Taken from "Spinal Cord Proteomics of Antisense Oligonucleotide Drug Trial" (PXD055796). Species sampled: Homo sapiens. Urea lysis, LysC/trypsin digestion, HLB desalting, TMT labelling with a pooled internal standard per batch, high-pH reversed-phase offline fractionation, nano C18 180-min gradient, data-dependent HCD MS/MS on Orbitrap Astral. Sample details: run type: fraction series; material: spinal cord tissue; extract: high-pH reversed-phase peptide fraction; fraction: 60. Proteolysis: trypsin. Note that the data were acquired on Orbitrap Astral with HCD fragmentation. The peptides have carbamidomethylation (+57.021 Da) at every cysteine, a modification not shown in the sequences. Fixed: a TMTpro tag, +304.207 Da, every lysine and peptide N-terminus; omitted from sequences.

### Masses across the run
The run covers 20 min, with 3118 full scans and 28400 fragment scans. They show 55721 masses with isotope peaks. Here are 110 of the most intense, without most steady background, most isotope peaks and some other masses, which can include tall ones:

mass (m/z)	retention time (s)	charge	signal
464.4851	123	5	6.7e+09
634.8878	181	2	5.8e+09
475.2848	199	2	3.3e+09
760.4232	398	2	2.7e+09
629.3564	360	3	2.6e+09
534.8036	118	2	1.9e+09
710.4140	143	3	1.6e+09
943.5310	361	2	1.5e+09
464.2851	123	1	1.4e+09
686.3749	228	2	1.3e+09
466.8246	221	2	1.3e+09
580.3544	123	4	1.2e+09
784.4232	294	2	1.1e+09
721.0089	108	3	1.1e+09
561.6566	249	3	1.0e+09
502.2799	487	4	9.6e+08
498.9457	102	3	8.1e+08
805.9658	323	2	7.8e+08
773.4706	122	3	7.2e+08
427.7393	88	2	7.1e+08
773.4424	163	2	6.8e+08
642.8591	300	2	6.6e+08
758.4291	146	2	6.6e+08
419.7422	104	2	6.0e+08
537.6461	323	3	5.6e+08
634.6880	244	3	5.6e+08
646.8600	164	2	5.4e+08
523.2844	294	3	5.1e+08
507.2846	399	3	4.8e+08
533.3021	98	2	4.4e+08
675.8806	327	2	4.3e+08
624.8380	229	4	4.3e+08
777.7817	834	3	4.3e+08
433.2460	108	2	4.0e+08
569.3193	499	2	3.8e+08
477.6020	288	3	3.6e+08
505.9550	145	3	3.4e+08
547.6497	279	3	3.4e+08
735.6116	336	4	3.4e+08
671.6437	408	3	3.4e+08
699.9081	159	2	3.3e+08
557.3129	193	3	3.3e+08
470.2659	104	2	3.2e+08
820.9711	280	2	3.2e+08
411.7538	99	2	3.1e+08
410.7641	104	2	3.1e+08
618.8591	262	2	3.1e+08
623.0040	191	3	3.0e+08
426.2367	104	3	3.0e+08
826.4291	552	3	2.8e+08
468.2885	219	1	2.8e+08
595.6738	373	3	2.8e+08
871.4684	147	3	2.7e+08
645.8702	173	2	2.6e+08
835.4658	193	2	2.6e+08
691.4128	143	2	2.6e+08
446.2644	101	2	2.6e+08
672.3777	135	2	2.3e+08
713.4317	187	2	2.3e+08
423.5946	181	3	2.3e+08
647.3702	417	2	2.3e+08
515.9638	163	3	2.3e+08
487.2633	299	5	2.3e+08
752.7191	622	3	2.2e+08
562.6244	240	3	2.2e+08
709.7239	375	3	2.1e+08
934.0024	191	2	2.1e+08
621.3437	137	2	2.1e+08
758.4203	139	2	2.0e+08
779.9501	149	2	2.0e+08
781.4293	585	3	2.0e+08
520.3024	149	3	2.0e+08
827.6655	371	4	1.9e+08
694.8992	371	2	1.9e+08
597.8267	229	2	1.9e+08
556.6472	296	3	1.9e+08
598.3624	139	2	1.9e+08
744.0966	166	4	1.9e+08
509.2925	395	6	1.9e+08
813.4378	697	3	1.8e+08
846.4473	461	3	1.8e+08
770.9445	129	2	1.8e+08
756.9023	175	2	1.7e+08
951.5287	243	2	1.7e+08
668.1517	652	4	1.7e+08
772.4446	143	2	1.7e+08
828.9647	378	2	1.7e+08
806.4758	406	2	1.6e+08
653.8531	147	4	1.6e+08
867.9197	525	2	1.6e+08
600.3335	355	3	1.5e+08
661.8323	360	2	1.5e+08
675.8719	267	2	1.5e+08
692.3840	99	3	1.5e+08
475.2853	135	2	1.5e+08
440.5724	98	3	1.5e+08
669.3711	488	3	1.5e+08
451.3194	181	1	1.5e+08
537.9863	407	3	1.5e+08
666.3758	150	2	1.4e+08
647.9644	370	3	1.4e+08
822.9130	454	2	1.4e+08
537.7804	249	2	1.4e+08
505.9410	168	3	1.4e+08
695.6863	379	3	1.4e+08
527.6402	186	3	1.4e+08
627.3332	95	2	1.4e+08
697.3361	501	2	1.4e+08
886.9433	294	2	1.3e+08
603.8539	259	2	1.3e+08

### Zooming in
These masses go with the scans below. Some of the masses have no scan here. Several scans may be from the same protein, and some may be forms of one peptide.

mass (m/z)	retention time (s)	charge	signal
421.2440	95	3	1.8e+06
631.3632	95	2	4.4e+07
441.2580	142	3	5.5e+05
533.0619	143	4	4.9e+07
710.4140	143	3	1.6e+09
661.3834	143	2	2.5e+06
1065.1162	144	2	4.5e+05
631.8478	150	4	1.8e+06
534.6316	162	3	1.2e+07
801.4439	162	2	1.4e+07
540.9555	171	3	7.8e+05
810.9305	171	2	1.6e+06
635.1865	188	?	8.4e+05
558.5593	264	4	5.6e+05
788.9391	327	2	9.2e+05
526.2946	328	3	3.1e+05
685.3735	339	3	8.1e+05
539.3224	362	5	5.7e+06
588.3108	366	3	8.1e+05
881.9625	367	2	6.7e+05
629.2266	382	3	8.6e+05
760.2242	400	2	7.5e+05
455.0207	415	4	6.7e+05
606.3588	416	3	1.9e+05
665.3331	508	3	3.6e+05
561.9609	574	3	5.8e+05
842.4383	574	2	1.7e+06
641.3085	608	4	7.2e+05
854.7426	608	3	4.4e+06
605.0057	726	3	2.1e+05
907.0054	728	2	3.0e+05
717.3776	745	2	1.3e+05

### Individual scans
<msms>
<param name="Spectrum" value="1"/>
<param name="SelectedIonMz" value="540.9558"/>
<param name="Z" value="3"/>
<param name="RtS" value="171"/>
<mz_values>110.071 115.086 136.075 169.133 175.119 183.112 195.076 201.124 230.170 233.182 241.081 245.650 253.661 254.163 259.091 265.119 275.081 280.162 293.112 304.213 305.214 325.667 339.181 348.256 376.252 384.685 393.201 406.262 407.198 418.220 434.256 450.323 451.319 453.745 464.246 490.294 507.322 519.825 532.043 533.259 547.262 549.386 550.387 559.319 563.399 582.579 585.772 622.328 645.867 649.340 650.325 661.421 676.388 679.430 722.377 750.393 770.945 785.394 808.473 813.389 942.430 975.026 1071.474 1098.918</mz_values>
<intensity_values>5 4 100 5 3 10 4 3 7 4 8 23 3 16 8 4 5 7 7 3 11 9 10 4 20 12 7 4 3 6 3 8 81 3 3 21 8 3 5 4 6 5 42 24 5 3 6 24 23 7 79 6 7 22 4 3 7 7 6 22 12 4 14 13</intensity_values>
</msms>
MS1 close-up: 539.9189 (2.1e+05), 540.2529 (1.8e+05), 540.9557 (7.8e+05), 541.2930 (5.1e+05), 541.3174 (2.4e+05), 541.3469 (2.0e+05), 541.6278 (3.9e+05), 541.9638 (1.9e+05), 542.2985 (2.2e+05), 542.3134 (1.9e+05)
Putative peptide: ANCYEEVK (0.99)
Protein: Cofilin-1 (CFL1, P23528)
Peak identities:
136.075: imm(Y)
451.319: y1
650.325: b3
550.387: y2
622.328: a3
813.389: b4
679.430: y3
490.294: b2
376.252: b1
1071.474: b6
942.430: b5
305.214: intact tag
241.081: int(EE-H2O)
259.091: int(EE)
293.112: int(YE)
785.394: a4
661.421: y3-H2O
808.473: y4
275.081: int(NC)
348.256: a1
265.119: int(YE-CO)

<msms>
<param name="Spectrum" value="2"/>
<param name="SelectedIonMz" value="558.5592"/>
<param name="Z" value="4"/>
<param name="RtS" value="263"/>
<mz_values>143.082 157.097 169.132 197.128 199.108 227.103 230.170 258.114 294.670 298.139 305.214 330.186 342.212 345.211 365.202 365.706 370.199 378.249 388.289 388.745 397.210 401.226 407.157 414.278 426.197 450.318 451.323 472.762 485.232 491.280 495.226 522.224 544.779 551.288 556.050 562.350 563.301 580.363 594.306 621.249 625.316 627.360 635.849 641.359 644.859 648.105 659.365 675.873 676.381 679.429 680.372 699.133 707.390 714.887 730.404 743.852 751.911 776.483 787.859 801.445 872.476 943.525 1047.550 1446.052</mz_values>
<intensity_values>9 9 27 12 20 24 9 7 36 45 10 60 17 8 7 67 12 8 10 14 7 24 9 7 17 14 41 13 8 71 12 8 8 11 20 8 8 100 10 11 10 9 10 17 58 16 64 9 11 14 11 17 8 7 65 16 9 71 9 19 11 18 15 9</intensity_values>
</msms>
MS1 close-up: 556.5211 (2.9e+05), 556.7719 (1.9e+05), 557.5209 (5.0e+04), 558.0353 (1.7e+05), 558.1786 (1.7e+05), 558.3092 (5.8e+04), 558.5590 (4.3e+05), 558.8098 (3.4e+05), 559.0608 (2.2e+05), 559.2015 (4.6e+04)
Putative peptide: GEPAAAAAPEAGASPVEK (0.99)
Protein: Myristoylated alanine-rich C-kinase substrate (MARCKS, P29966)
Peak identities:
580.363: y2
776.483: y4
491.280: b2
730.404: b5
659.365: b4
644.859: y10^2
298.139: int(EPA)
451.323: y1
169.132: int(PV-CO)
227.103: int(EP)
199.108: int(EP-CO)
801.445: b6
943.525: b8
641.359: b4-H2O
426.197: int(PEAGA)
388.745: y4^2
679.429: y3
197.128: int(PV)
680.372: y11^2
872.476: b7
635.849: y10-H2O^2
305.214: intact tag
143.082: int(AA)
707.390: y12-NH3^2
562.350: y2-H2O

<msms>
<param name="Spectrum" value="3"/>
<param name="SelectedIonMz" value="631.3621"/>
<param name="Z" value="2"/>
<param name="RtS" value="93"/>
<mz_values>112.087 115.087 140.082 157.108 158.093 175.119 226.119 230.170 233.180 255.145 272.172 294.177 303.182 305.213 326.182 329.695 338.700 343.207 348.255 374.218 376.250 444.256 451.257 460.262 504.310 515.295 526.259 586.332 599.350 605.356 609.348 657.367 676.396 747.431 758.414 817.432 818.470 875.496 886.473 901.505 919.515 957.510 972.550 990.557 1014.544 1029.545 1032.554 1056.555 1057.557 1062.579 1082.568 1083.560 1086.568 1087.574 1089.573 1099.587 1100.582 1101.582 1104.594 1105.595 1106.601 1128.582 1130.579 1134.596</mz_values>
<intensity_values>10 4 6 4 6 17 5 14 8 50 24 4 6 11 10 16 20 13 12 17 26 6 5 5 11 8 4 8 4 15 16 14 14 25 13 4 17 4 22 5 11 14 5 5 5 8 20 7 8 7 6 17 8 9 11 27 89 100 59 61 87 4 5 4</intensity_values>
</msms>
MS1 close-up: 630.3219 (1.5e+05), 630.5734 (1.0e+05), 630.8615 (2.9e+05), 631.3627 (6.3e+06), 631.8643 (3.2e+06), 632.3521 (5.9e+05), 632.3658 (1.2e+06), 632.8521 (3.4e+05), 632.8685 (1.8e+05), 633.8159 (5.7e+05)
Putative peptide: AQTAAATAPR (0.99)
Protein: Succinate dehydrogenase [ubiquinone] iron-sulfur subunit, mitochondrial (SDHB, P21912)
Peak identities:
255.145: y2-NH3
376.250: b1
747.431: b5
272.172: y2
886.473: y9
818.470: b6
175.119: y1
605.356: b3
676.396: b4
657.367: y7
343.207: y3
758.414: y8
348.255: a1
305.213: intact tag
504.310: b2
919.515: b7
112.087: imm(R-NH3)
326.182: y3-NH3
515.295: y5
586.332: y6
444.256: y4
158.093: y1-NH3
990.557: b8
972.550: b8-H2O
901.505: b7-H2O
157.108: y1-H2O

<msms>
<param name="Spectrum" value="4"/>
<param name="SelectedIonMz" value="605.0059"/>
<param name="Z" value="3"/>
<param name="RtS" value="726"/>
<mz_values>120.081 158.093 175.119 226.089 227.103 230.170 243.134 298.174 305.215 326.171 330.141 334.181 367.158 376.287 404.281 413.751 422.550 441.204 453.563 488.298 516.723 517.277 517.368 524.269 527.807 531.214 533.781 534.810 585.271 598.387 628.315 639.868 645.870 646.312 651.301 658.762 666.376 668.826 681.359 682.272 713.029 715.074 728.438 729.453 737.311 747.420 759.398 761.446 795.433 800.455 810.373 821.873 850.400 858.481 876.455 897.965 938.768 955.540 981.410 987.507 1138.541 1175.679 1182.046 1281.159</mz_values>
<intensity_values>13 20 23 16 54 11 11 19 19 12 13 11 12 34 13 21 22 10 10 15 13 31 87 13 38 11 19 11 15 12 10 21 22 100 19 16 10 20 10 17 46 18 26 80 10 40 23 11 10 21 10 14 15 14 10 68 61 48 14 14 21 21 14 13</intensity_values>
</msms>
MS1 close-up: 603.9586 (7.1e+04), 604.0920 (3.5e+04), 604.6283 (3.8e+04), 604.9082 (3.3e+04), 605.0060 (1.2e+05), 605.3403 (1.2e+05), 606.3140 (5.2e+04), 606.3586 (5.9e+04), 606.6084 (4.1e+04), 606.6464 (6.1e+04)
Putative peptide: VLPDPEVLEAVGDR (0.99)
Protein: Pre-B-cell leukemia transcription factor-interacting protein 1 (PBXIP1, Q96AQ6)
Peak identities:
646.312: y6
517.368: b2
729.453: b4
955.540: b6
376.287: a1
517.277: y5
759.398: y7
175.119: y1
158.093: y1-NH3
305.215: intact tag
533.781: y10-H2O^2
858.481: y8
987.507: y9
404.281: b1
330.141: y3-NH3
326.171: int(LPD)
628.315: y6-H2O

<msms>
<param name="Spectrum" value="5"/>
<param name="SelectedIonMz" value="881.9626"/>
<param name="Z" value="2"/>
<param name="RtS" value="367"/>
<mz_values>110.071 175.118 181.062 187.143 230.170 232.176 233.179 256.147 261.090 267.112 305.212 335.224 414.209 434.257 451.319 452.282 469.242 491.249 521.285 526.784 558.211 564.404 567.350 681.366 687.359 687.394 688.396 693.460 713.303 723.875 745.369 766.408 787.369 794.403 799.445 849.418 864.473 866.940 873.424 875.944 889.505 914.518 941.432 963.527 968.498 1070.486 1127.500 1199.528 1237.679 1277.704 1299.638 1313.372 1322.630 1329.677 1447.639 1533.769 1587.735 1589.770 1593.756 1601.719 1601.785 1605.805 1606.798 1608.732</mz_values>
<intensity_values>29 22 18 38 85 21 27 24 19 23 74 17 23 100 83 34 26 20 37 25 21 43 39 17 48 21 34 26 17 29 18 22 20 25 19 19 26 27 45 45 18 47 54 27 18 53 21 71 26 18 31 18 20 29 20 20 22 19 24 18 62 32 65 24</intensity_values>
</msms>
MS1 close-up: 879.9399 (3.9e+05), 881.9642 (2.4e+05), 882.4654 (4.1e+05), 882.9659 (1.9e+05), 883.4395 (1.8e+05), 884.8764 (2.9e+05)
Putative peptide: ESGMTMEELK (0.99)
Protein: C4b-binding protein beta chain (C4BPB, P20851)
Peak identities:
434.257: b1
451.319: y1
305.212: intact tag
1199.528: b8
941.432: b6
1070.486: b7
564.404: y2
521.285: b2
1329.677: y9
693.460: y3

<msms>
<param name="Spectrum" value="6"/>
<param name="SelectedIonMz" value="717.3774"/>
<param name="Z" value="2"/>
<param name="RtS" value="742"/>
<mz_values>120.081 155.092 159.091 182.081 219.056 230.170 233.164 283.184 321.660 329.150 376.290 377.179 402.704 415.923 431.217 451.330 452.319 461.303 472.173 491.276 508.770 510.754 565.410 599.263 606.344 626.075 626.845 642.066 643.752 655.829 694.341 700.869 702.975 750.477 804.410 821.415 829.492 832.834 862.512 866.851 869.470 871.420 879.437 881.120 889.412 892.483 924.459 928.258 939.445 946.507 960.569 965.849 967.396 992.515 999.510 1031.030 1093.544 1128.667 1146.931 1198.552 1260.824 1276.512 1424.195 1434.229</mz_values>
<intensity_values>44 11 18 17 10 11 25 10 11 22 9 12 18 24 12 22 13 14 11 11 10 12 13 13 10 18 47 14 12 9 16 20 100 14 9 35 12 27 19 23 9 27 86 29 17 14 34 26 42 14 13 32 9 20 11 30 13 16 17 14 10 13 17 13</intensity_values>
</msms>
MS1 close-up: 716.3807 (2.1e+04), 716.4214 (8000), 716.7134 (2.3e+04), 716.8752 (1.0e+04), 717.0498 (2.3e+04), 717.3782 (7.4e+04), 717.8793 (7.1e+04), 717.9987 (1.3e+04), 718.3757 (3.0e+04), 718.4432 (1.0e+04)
Putative peptide: TEAESGLLFY (0.99)
Protein: Laminin subunit alpha-2 (LAMA2, P24043)
Peak identities:
879.437: b6
120.081: imm(F)
329.150: y2
992.515: b7
182.081: y1
606.344: b3
804.410: b5-H2O

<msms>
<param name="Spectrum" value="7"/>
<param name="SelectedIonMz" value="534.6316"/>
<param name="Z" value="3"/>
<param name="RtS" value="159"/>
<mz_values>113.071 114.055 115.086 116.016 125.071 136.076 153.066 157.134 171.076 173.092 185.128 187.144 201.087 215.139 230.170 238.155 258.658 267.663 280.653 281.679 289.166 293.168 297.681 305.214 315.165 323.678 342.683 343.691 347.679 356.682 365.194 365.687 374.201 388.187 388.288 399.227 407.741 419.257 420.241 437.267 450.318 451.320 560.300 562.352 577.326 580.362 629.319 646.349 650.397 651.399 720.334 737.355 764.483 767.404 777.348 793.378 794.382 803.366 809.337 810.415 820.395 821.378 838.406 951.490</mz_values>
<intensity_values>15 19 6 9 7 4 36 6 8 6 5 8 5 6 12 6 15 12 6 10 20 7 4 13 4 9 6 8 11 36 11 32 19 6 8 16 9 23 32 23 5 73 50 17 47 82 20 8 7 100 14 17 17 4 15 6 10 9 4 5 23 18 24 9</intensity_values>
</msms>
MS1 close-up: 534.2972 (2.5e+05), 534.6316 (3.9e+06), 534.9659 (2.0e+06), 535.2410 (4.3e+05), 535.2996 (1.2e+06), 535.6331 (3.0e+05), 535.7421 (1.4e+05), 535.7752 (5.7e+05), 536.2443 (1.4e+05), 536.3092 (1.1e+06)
Putative peptide: DR(cit)CTLAEK (0.90)
Protein: Cofilin-1 (CFL1, P23528)
Peak identities:
651.399: y3
580.362: y2
451.320: y1
560.300: b2-NH3
577.326: b2
420.241: b1
838.406: b4
820.395: b4-H2O
289.166: b2^2
821.378: b4-NH3
737.355: b3
562.352: y2-H2O
764.483: y4
720.334: b3-NH3
305.214: intact tag
281.679: y2-H2O^2
951.490: b5
187.144: int(TL-CO)
173.092: int(AE-CO)
215.139: int(TL)
280.653: b2-NH3^2
157.134: int(LA-CO)
201.087: int(AE)
810.415: a4
185.128: int(LA)

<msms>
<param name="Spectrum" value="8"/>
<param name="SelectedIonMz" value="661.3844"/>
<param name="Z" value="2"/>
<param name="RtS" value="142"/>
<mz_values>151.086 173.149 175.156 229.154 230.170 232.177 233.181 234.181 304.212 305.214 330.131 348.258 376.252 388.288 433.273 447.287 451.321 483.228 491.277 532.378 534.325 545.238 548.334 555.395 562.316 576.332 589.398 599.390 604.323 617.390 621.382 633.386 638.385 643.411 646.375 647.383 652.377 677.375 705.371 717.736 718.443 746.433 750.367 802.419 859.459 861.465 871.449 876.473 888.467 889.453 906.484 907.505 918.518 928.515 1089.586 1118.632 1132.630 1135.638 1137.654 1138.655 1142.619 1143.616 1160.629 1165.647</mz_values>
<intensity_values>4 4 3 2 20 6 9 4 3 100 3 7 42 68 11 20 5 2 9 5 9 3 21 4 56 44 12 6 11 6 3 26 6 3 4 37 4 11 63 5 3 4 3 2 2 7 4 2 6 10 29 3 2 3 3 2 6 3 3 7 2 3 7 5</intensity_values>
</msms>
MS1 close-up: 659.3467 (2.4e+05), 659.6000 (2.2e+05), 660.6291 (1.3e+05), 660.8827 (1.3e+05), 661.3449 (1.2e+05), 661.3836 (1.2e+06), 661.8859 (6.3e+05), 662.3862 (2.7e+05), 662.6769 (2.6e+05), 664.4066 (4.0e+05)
Putative peptide: AAEEPS(-h2o)K (0.90)
Protein: Myristoylated alanine-rich C-kinase substrate (MARCKS, P29966)
Peak identities:
305.214: intact tag
705.371: b4
576.332: b3
376.252: b1
548.334: a3
447.287: b2
677.375: a4
348.258: a1
617.390: y3
599.390: y3-H2O
451.321: y1
746.433: y4
652.377: precursor-H2O^2
871.449: b6
928.515: y6-H2O
330.131: int(AEE)
802.419: b5

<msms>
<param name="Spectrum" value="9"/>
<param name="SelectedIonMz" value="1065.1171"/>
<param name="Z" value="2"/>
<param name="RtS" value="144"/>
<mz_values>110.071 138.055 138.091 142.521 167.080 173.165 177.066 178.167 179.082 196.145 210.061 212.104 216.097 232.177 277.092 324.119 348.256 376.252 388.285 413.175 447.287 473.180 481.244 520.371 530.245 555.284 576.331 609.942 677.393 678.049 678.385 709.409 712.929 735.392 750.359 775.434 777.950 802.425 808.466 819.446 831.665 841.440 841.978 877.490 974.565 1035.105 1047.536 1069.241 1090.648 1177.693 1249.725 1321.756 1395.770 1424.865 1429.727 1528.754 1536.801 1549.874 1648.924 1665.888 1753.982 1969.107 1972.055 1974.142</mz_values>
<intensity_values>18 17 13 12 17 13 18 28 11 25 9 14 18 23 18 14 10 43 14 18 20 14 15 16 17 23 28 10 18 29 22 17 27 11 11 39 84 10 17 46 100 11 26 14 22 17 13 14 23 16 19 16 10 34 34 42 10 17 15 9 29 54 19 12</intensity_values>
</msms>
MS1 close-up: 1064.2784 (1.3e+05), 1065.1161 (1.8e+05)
Against scan 8, the neutral mass is about 807.47 Da heavier. Recurring here: that scan's b1, b2, b3 and b5. Shifted by that mass: that scan's y3 to 1424.865 (y7 here).
Putative peptide: AAEEPSKVEEK (0.99)
Protein: Myristoylated alanine-rich C-kinase substrate (MARCKS, P29966)
Peak identities:
376.252: b1
775.434: b9^2
1424.865: y7
1753.982: y10
576.331: b3
712.929: y7^2
841.978: y9^2
447.287: b2
709.409: y3
808.466: y4
1549.874: b9
1321.756: b7
877.490: y10^2
802.425: b5
348.256: a1
1665.888: y9-NH3

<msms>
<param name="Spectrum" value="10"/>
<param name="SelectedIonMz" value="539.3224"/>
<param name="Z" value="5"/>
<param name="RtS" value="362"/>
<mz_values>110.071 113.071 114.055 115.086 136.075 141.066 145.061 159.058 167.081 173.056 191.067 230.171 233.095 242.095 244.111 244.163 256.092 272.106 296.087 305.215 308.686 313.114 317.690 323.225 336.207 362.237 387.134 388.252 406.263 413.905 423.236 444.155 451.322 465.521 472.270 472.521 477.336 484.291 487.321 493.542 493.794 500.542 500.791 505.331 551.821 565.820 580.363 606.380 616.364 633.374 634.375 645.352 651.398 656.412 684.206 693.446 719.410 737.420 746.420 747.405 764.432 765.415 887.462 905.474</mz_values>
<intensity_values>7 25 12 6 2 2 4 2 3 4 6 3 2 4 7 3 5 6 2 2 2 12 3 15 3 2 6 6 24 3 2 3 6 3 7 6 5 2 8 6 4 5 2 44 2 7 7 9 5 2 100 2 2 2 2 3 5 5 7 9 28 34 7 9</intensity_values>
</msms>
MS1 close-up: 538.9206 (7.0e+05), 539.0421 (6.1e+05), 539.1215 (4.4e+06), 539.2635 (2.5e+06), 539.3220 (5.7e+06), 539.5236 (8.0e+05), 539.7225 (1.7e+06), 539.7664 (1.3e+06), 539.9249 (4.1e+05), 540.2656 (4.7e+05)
Putative peptide: unknown

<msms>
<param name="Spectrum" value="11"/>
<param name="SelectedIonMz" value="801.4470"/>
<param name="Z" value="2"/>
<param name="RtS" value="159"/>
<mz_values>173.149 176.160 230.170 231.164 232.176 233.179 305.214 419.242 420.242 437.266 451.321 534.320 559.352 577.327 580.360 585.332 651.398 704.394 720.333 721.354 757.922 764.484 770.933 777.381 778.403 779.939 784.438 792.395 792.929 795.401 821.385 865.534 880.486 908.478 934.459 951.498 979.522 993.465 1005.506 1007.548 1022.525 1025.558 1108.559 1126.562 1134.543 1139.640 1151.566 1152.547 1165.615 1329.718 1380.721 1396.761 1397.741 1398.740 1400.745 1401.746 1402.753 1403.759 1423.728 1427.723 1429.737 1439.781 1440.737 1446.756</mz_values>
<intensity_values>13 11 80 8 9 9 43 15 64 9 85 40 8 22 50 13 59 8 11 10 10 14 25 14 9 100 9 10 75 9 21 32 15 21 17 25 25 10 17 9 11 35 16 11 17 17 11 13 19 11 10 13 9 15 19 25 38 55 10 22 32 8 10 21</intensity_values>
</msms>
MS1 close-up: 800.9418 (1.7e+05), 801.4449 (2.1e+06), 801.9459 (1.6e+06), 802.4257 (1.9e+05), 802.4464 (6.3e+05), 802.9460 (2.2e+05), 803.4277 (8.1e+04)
Same neutral mass as scan 7, at another charge and at about the same time. Recurring here: scan 7's b1, b2, b5, y1, y2, y3 and y4.
Putative peptide: DR(cit)CTLAEK (0.90)
Protein: Cofilin-1 (CFL1, P23528)
Peak identities:
451.321: y1
792.929: precursor-NH3^2
420.242: b1
651.398: y3
580.360: y2
305.214: intact tag
1025.558: y6
865.534: y5
951.498: b5
577.327: b2
821.385: b4-NH3
1165.615: y7-NH3
934.459: b5-NH3
1134.543: b7-NH3
1005.506: b6-NH3
764.484: y4
1022.525: b6
720.333: b3-NH3
1151.566: b7
1007.548: y6-H2O

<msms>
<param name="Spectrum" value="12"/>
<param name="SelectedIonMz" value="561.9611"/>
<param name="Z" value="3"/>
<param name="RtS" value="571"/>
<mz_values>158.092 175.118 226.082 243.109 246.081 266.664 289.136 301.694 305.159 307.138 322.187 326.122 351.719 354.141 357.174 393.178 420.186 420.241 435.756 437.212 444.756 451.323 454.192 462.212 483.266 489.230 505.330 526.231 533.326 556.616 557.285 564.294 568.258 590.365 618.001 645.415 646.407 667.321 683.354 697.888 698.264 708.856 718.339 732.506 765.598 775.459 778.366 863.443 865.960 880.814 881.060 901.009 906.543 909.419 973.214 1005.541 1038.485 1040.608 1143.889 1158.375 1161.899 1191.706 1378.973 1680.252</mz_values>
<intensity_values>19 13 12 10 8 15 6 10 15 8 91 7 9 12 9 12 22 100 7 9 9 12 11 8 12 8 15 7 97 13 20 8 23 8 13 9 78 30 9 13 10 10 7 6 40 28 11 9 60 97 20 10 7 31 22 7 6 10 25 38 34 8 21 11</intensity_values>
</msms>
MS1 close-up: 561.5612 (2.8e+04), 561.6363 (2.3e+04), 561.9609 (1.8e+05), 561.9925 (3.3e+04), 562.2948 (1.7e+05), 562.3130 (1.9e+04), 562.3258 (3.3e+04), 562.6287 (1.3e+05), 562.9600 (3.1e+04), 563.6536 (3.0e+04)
Putative peptide: DIIENQVMDFR (0.99)
Protein: Glutathione S-transferase Mu 3 (GSTM3, P21266)
Peak identities:
420.241: b1
533.326: b2
322.187: y2
646.407: b3
909.419: y7
667.321: y5
775.459: b4
568.258: y4
420.186: y3-NH3
158.092: y1-NH3
305.159: y2-NH3
505.330: a2
175.118: y1
778.366: y6-NH3
243.109: int(NQ)
437.212: y3
357.174: int(IEN)
1038.485: y8

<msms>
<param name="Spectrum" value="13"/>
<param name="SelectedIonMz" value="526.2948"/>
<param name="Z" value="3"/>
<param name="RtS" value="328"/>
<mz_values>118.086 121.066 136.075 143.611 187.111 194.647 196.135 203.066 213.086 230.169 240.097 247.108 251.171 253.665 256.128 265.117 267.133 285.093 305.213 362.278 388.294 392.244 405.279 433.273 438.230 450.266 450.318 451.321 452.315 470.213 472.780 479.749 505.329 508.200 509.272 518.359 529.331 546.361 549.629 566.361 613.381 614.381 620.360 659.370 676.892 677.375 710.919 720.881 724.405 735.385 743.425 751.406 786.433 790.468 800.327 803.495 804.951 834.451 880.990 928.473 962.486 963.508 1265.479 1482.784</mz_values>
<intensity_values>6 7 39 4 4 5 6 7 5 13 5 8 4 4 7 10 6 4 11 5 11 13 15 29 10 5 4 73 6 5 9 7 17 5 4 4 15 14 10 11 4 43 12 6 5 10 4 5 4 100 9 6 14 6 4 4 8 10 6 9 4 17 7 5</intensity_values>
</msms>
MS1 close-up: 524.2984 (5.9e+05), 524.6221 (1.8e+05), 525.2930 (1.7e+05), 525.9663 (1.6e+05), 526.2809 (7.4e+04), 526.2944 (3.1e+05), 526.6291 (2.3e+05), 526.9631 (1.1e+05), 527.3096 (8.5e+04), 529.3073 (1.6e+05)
Putative peptide: SLDDVEYK (0.99)
Protein: Laminin subunit alpha-2 (LAMA2, P24043)
Peak identities:
735.385: b4
451.321: y1
614.381: y2
136.075: imm(Y)
505.329: b2
963.508: b6
392.244: b1
620.360: b3
305.213: intact tag
834.451: b5
743.425: y3

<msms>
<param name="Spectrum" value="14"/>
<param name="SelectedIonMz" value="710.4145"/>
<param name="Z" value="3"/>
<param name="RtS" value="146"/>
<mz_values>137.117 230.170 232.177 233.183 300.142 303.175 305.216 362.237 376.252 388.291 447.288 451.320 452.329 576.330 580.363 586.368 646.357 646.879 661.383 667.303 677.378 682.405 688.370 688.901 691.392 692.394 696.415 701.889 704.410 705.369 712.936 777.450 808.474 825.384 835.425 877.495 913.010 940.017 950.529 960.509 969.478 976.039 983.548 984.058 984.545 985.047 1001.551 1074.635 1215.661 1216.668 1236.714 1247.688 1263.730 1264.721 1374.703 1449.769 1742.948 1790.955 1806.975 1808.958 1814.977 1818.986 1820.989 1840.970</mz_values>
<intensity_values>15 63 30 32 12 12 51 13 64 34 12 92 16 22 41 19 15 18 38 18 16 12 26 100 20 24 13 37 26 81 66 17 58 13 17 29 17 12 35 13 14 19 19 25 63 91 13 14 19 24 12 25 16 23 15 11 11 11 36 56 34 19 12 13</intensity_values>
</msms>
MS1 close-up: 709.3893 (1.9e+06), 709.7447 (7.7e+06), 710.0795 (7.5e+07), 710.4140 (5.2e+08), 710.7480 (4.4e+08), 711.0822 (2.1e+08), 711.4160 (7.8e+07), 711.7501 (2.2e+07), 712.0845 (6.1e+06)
The same neutral mass as scan 9, in a different charge state and at about the same time. The peaks in common include that scan's b1, b2, b3, y4, y7^2 and y10^2.
Putative peptide: AAEEPSKVEEK (0.99)
Protein: Myristoylated alanine-rich C-kinase substrate (MARCKS, P29966)
Peak identities:
451.320: y1
705.369: b4
712.936: y7^2
376.252: b1
808.474: y4
305.216: intact tag
580.363: y2
661.383: b7^2
877.495: y10^2
704.410: precursor-H2O^3
576.330: b3
691.392: y3-H2O
777.450: y8^2
677.378: a4
447.288: b2

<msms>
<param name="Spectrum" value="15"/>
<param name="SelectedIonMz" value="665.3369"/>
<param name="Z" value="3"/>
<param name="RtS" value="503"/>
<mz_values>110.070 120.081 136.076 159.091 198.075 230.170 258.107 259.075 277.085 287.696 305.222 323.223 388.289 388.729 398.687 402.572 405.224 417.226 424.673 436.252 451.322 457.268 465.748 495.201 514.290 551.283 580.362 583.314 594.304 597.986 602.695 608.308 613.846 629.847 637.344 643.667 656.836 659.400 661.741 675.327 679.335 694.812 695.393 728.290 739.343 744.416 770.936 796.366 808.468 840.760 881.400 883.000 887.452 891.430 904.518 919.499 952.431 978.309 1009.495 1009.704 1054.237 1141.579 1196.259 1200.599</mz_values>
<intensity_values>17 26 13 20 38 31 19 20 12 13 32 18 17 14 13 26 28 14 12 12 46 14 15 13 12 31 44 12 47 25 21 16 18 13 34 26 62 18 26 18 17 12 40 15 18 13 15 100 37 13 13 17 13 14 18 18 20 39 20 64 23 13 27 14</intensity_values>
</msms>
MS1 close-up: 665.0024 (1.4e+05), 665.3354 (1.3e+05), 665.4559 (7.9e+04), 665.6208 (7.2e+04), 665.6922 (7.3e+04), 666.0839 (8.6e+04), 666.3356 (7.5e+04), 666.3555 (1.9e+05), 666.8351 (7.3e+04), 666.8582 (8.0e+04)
Putative peptide: MDGMGIEM(ox)IDEK with an M+1 precursor (0.99)
Protein: Laminin subunit alpha-2 (LAMA2, P24043)
Peak identities:
796.366: b5
451.322: y1
580.362: y2
695.393: y3
808.468: y4
551.283: b2
643.667: precursor-CH4SO^3
739.343: b4
608.308: b3
891.430: b6-H2O
436.252: b1

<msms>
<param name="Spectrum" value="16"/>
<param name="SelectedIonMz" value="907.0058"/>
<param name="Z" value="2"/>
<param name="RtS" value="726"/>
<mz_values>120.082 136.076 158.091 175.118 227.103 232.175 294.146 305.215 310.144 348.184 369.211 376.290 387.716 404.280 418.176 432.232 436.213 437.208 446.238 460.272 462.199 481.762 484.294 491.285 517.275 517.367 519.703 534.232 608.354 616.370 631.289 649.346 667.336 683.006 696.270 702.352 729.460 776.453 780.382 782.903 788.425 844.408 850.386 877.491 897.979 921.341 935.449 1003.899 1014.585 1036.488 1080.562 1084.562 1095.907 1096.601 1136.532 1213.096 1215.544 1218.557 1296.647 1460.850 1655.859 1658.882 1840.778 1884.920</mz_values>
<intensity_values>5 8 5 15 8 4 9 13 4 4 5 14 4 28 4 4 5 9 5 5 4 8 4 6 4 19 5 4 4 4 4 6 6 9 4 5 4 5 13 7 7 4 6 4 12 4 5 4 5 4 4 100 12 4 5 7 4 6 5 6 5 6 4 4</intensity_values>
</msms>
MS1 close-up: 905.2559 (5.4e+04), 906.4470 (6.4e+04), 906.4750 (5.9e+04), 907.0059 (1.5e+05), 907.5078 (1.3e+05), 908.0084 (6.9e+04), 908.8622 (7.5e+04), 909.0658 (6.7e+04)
Same neutral mass as scan 4, at another charge and at about the same time. Recurring here: scan 4's b1, b2, b4, y1 and y5.
Putative peptide: VLPDPEVLEAVGDR (0.70)
Protein: Pre-B-cell leukemia transcription factor-interacting protein 1 (PBXIP1, Q96AQ6), if the peptide is right
Peak identities:
1084.562: y10
404.280: b1
517.367: b2
175.118: y1
376.290: a1
305.215: intact tag
446.238: y4
1296.647: y12
158.091: y1-NH3
517.275: y5
729.460: b4

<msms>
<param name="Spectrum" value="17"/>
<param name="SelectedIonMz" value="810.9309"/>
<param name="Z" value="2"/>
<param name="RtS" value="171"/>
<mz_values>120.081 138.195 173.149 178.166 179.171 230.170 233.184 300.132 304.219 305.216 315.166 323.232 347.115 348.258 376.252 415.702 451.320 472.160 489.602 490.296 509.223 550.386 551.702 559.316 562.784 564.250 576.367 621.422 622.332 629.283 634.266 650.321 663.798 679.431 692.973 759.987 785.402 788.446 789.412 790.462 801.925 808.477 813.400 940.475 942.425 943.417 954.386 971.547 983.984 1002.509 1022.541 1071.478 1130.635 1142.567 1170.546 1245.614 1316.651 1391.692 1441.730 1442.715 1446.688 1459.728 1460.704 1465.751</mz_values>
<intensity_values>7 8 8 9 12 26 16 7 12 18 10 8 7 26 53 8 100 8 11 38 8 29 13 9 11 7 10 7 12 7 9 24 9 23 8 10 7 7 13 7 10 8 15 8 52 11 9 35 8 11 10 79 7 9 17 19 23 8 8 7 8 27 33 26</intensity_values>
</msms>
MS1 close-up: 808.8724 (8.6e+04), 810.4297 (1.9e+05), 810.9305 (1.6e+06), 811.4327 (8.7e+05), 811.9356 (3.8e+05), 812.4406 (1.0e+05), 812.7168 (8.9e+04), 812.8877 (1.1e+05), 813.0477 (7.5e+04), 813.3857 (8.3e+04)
Same neutral mass as scan 1, in a different charge state and at about the same time. The peaks in common include that scan's b3, b4, b5, b6, y1, y2, y3 and y4.
Putative peptide: ANCYEEVK (0.99)
Protein: Cofilin-1 (CFL1, P23528)
Peak identities:
451.320: y1
1071.478: b6
376.252: b1
942.425: b5
490.296: b2
971.547: y5
550.386: y2
348.258: a1
650.321: b3
679.431: y3
1245.614: y7
305.216: intact tag
1170.546: b7
813.400: b4
622.332: a3
801.925: precursor-H2O^2
808.477: y4
790.462: y4-H2O

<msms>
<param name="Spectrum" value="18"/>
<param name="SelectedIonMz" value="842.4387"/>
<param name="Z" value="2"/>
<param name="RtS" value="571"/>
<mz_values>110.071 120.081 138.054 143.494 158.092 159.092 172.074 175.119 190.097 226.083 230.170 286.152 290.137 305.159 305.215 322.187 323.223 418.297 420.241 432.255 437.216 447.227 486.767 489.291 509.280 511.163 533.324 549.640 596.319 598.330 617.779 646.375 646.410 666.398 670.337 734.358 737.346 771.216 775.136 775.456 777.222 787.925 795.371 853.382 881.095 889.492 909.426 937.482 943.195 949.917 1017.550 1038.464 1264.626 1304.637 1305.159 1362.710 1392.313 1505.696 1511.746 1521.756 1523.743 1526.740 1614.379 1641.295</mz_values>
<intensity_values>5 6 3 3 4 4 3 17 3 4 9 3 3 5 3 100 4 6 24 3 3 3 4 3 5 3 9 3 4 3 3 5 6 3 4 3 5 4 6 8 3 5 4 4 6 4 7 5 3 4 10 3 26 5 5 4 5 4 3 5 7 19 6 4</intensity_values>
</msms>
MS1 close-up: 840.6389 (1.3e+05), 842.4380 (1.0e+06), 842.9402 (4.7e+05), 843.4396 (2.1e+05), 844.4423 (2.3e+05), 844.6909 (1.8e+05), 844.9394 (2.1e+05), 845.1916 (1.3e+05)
Same neutral mass as scan 12, in a different charge state and at about the same time. The peaks in common include scan 12's b2, b3, b4, y1, y2, y3, y7 and y8.
Putative peptide: DIIENQVMDFR (0.99)
Protein: Glutathione S-transferase Mu 3 (GSTM3, P21266)
Peak identities:
322.187: y2
1264.626: y10
420.241: b1
175.119: y1
1017.550: b6
533.324: b2
775.456: b4
909.426: y7
120.081: imm(F)
646.410: b3
305.159: y2-NH3
889.492: b5
795.371: y6
158.092: y1-NH3
305.215: intact tag
437.216: y3
1038.464: y8

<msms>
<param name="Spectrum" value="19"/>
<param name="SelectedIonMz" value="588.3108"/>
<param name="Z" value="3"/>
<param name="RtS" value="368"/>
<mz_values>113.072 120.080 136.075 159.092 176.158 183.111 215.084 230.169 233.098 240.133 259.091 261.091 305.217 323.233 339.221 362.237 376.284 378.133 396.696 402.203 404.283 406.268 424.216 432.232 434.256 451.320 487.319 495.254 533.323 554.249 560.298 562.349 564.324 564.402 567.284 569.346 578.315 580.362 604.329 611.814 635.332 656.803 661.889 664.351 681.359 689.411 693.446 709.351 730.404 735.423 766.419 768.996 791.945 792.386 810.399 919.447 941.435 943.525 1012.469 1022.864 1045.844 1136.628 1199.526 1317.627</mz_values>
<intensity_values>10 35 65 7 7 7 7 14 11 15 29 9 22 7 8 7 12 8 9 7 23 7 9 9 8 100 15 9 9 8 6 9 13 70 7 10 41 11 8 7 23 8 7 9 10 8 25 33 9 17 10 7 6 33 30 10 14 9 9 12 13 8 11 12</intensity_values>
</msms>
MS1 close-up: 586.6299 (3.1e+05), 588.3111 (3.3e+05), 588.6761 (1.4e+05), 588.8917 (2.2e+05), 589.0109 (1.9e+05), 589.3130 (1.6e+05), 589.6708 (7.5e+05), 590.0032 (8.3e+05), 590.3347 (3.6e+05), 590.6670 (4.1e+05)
The same neutral mass as scan 5, at another charge and at about the same time. The peaks in common include scan 5's b1, b6, b8, y1, y2 and y3.
Putative peptide: ESGMTMEELK (0.99)
Protein: C4b-binding protein beta chain (C4BPB, P20851)
Peak identities:
451.320: y1
564.402: y2
578.315: b3
709.351: b4
792.386: b5-H2O
810.399: b5
693.446: y3
305.217: intact tag
941.435: b6
1199.526: b8
681.359: a4
434.256: b1
560.298: b3-H2O

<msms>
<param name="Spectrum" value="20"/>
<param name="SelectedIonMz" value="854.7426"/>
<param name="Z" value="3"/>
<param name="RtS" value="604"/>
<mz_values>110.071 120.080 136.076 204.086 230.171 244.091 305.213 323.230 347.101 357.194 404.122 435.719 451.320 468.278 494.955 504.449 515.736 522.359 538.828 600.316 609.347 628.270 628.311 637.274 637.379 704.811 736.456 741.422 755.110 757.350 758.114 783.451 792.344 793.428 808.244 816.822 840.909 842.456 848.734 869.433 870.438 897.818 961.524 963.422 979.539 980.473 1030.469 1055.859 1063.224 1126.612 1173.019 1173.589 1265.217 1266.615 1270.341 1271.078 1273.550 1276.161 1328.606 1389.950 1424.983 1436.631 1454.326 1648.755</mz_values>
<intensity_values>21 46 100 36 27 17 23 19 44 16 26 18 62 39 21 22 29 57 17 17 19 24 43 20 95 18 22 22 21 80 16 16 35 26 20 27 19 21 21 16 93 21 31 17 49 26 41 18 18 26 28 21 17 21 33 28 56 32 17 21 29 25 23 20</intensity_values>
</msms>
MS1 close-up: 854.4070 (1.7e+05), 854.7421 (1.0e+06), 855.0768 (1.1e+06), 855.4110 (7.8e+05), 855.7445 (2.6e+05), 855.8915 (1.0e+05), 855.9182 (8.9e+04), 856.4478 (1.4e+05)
Putative peptide: YCELCADGYFGDAVDAK (0.99)
Protein: Laminin subunit alpha-2 (LAMA2, P24043)
Peak identities:
136.076: imm(Y)
637.379: y3
870.438: b4
757.350: b3
451.320: y1
522.359: y2
1273.550: b8
979.539: y7
120.080: imm(F)
347.101: int(CAD)
628.311: b2
1030.469: b5
468.278: b1
961.524: y7-H2O
404.122: int(CADG)
1126.612: y8
1436.631: b9
305.213: intact tag
736.456: y4
848.734: precursor-H2O^3
600.316: a2
244.091: int(ADG)

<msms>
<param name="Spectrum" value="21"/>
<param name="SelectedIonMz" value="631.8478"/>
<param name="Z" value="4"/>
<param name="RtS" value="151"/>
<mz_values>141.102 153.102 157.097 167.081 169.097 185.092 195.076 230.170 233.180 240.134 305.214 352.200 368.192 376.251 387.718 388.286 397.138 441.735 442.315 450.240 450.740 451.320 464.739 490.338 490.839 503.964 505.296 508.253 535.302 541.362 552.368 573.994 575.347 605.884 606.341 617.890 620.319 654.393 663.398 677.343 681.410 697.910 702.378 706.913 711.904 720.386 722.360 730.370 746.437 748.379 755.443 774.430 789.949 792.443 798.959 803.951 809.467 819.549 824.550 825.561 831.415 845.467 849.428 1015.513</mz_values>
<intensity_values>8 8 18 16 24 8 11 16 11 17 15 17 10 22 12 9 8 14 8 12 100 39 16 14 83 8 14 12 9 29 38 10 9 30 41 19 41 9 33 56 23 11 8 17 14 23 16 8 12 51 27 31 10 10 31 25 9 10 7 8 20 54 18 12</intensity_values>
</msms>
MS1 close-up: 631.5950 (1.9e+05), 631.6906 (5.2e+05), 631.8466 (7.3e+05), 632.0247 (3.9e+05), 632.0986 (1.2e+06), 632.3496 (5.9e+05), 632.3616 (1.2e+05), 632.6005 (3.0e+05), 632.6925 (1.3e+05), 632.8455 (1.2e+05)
Putative peptide: AEDGATPSPSN(-nh3)ETPKK (0.75)
Protein: Myristoylated alanine-rich C-kinase substrate (MARCKS, P29966), if the peptide is right
Peak identities:
490.839: y3^2
677.343: b4
748.379: b5
620.319: b3
451.320: y1
605.884: y5^2
541.362: y4^2
720.386: a5
376.251: b1
831.415: b6-H2O
849.428: b6
305.214: intact tag
505.296: b2
746.437: y8^2
697.910: y7^2
789.949: y9^2
654.393: y6^2
730.370: b5-H2O
442.315: y2^2

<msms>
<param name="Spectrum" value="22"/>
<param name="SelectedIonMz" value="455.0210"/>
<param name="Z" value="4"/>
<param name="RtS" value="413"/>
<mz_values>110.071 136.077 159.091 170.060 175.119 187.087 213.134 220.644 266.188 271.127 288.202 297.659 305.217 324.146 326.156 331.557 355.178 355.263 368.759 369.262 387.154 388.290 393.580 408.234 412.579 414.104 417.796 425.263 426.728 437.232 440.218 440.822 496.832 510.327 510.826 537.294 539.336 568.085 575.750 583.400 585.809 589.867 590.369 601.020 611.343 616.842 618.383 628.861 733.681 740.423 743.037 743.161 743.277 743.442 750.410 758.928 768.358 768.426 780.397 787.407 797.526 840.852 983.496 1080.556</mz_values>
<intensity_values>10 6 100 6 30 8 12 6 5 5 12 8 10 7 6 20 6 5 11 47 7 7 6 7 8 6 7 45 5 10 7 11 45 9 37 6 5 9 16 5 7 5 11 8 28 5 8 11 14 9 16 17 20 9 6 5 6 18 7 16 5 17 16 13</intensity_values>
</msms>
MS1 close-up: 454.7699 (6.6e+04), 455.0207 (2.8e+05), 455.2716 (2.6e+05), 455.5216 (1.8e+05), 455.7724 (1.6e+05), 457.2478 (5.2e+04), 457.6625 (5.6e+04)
Putative peptide: KPWWWHLR (0.99)
Protein: Cystathionine beta-synthase (CBS, P35520)
Peak identities:
159.091: imm(W)
369.262: b1^2
425.263: y3
510.826: b3^2
175.119: y1
611.343: y4
983.496: y6
1080.556: y7
288.202: y2
213.134: y3^2
110.071: imm(H)
437.232: int(WHL)
305.217: intact tag
297.659: y4-NH3^2
324.146: int(WH)
780.397: y5-NH3
408.234: y3-NH3
417.796: b2^2

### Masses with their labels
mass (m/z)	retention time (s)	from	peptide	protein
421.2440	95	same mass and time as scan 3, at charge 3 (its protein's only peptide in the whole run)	AQTAAATAPR	SDHB (rests on one peptide)
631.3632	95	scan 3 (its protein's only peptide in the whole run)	AQTAAATAPR	SDHB (rests on one peptide)
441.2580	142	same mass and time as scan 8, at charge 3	AAEEPS(-h2o)K	MARCKS
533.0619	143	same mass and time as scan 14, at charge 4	AAEEPSKVEEK	MARCKS
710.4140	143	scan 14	AAEEPSKVEEK	MARCKS
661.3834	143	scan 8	AAEEPS(-h2o)K	MARCKS
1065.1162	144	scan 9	AAEEPSKVEEK	MARCKS
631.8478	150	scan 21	AEDGATPSPSN(-nh3)ETPKK (uncertain)	MARCKS, if the peptide is right
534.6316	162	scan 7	DR(cit)CTLAEK	CFL1
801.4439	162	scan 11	DR(cit)CTLAEK	CFL1
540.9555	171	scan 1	ANCYEEVK	CFL1
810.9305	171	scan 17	ANCYEEVK	CFL1
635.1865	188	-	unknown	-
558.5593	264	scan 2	GEPAAAAAPEAGASPVEK	MARCKS
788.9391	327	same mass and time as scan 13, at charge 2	SLDDVEYK	LAMA2
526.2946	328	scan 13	SLDDVEYK	LAMA2
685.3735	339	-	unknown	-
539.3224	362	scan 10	unknown	-
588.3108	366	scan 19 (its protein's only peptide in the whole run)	ESGMTMEELK	C4BPB (rests on one peptide)
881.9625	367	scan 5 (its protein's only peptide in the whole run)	ESGMTMEELK	C4BPB (rests on one peptide)
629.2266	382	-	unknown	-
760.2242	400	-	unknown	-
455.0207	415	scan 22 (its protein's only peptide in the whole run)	KPWWWHLR	CBS (rests on one peptide)
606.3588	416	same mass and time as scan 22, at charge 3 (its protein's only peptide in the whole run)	KPWWWHLR	CBS (rests on one peptide)
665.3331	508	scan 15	MDGMGIEM(ox)IDEK with an M+1 precursor	LAMA2
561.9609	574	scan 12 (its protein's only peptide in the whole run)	DIIENQVMDFR	GSTM3 (rests on one peptide)
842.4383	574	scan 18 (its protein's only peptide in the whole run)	DIIENQVMDFR	GSTM3 (rests on one peptide)
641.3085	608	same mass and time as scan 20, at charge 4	YCELCADGYFGDAVDAK	LAMA2
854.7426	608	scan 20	YCELCADGYFGDAVDAK	LAMA2
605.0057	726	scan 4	VLPDPEVLEAVGDR	PBXIP1
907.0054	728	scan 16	VLPDPEVLEAVGDR (uncertain)	PBXIP1, if the peptide is right
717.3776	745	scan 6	TEAESGLLFY	LAMA2

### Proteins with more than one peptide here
- Scans 1, 7, 11 and 17: 2 peptides of Cofilin-1 (CFL1, P23528). These scans cover residues 137-152 of its 166 residues.
- Scans 2, 8, 9 and 14: 3 peptides of Myristoylated alanine-rich C-kinase substrate (MARCKS, P29966). These scans cover residues 88-105 and 257-267 of its 332 residues. Scan 21 may belong here too.
- Scans 6, 13, 15 and 20: 4 peptides of Laminin subunit alpha-2 (LAMA2, P24043). These scans cover residues 157-164, 897-913, 2795-2804 and 2985-2996 of its 3122 residues.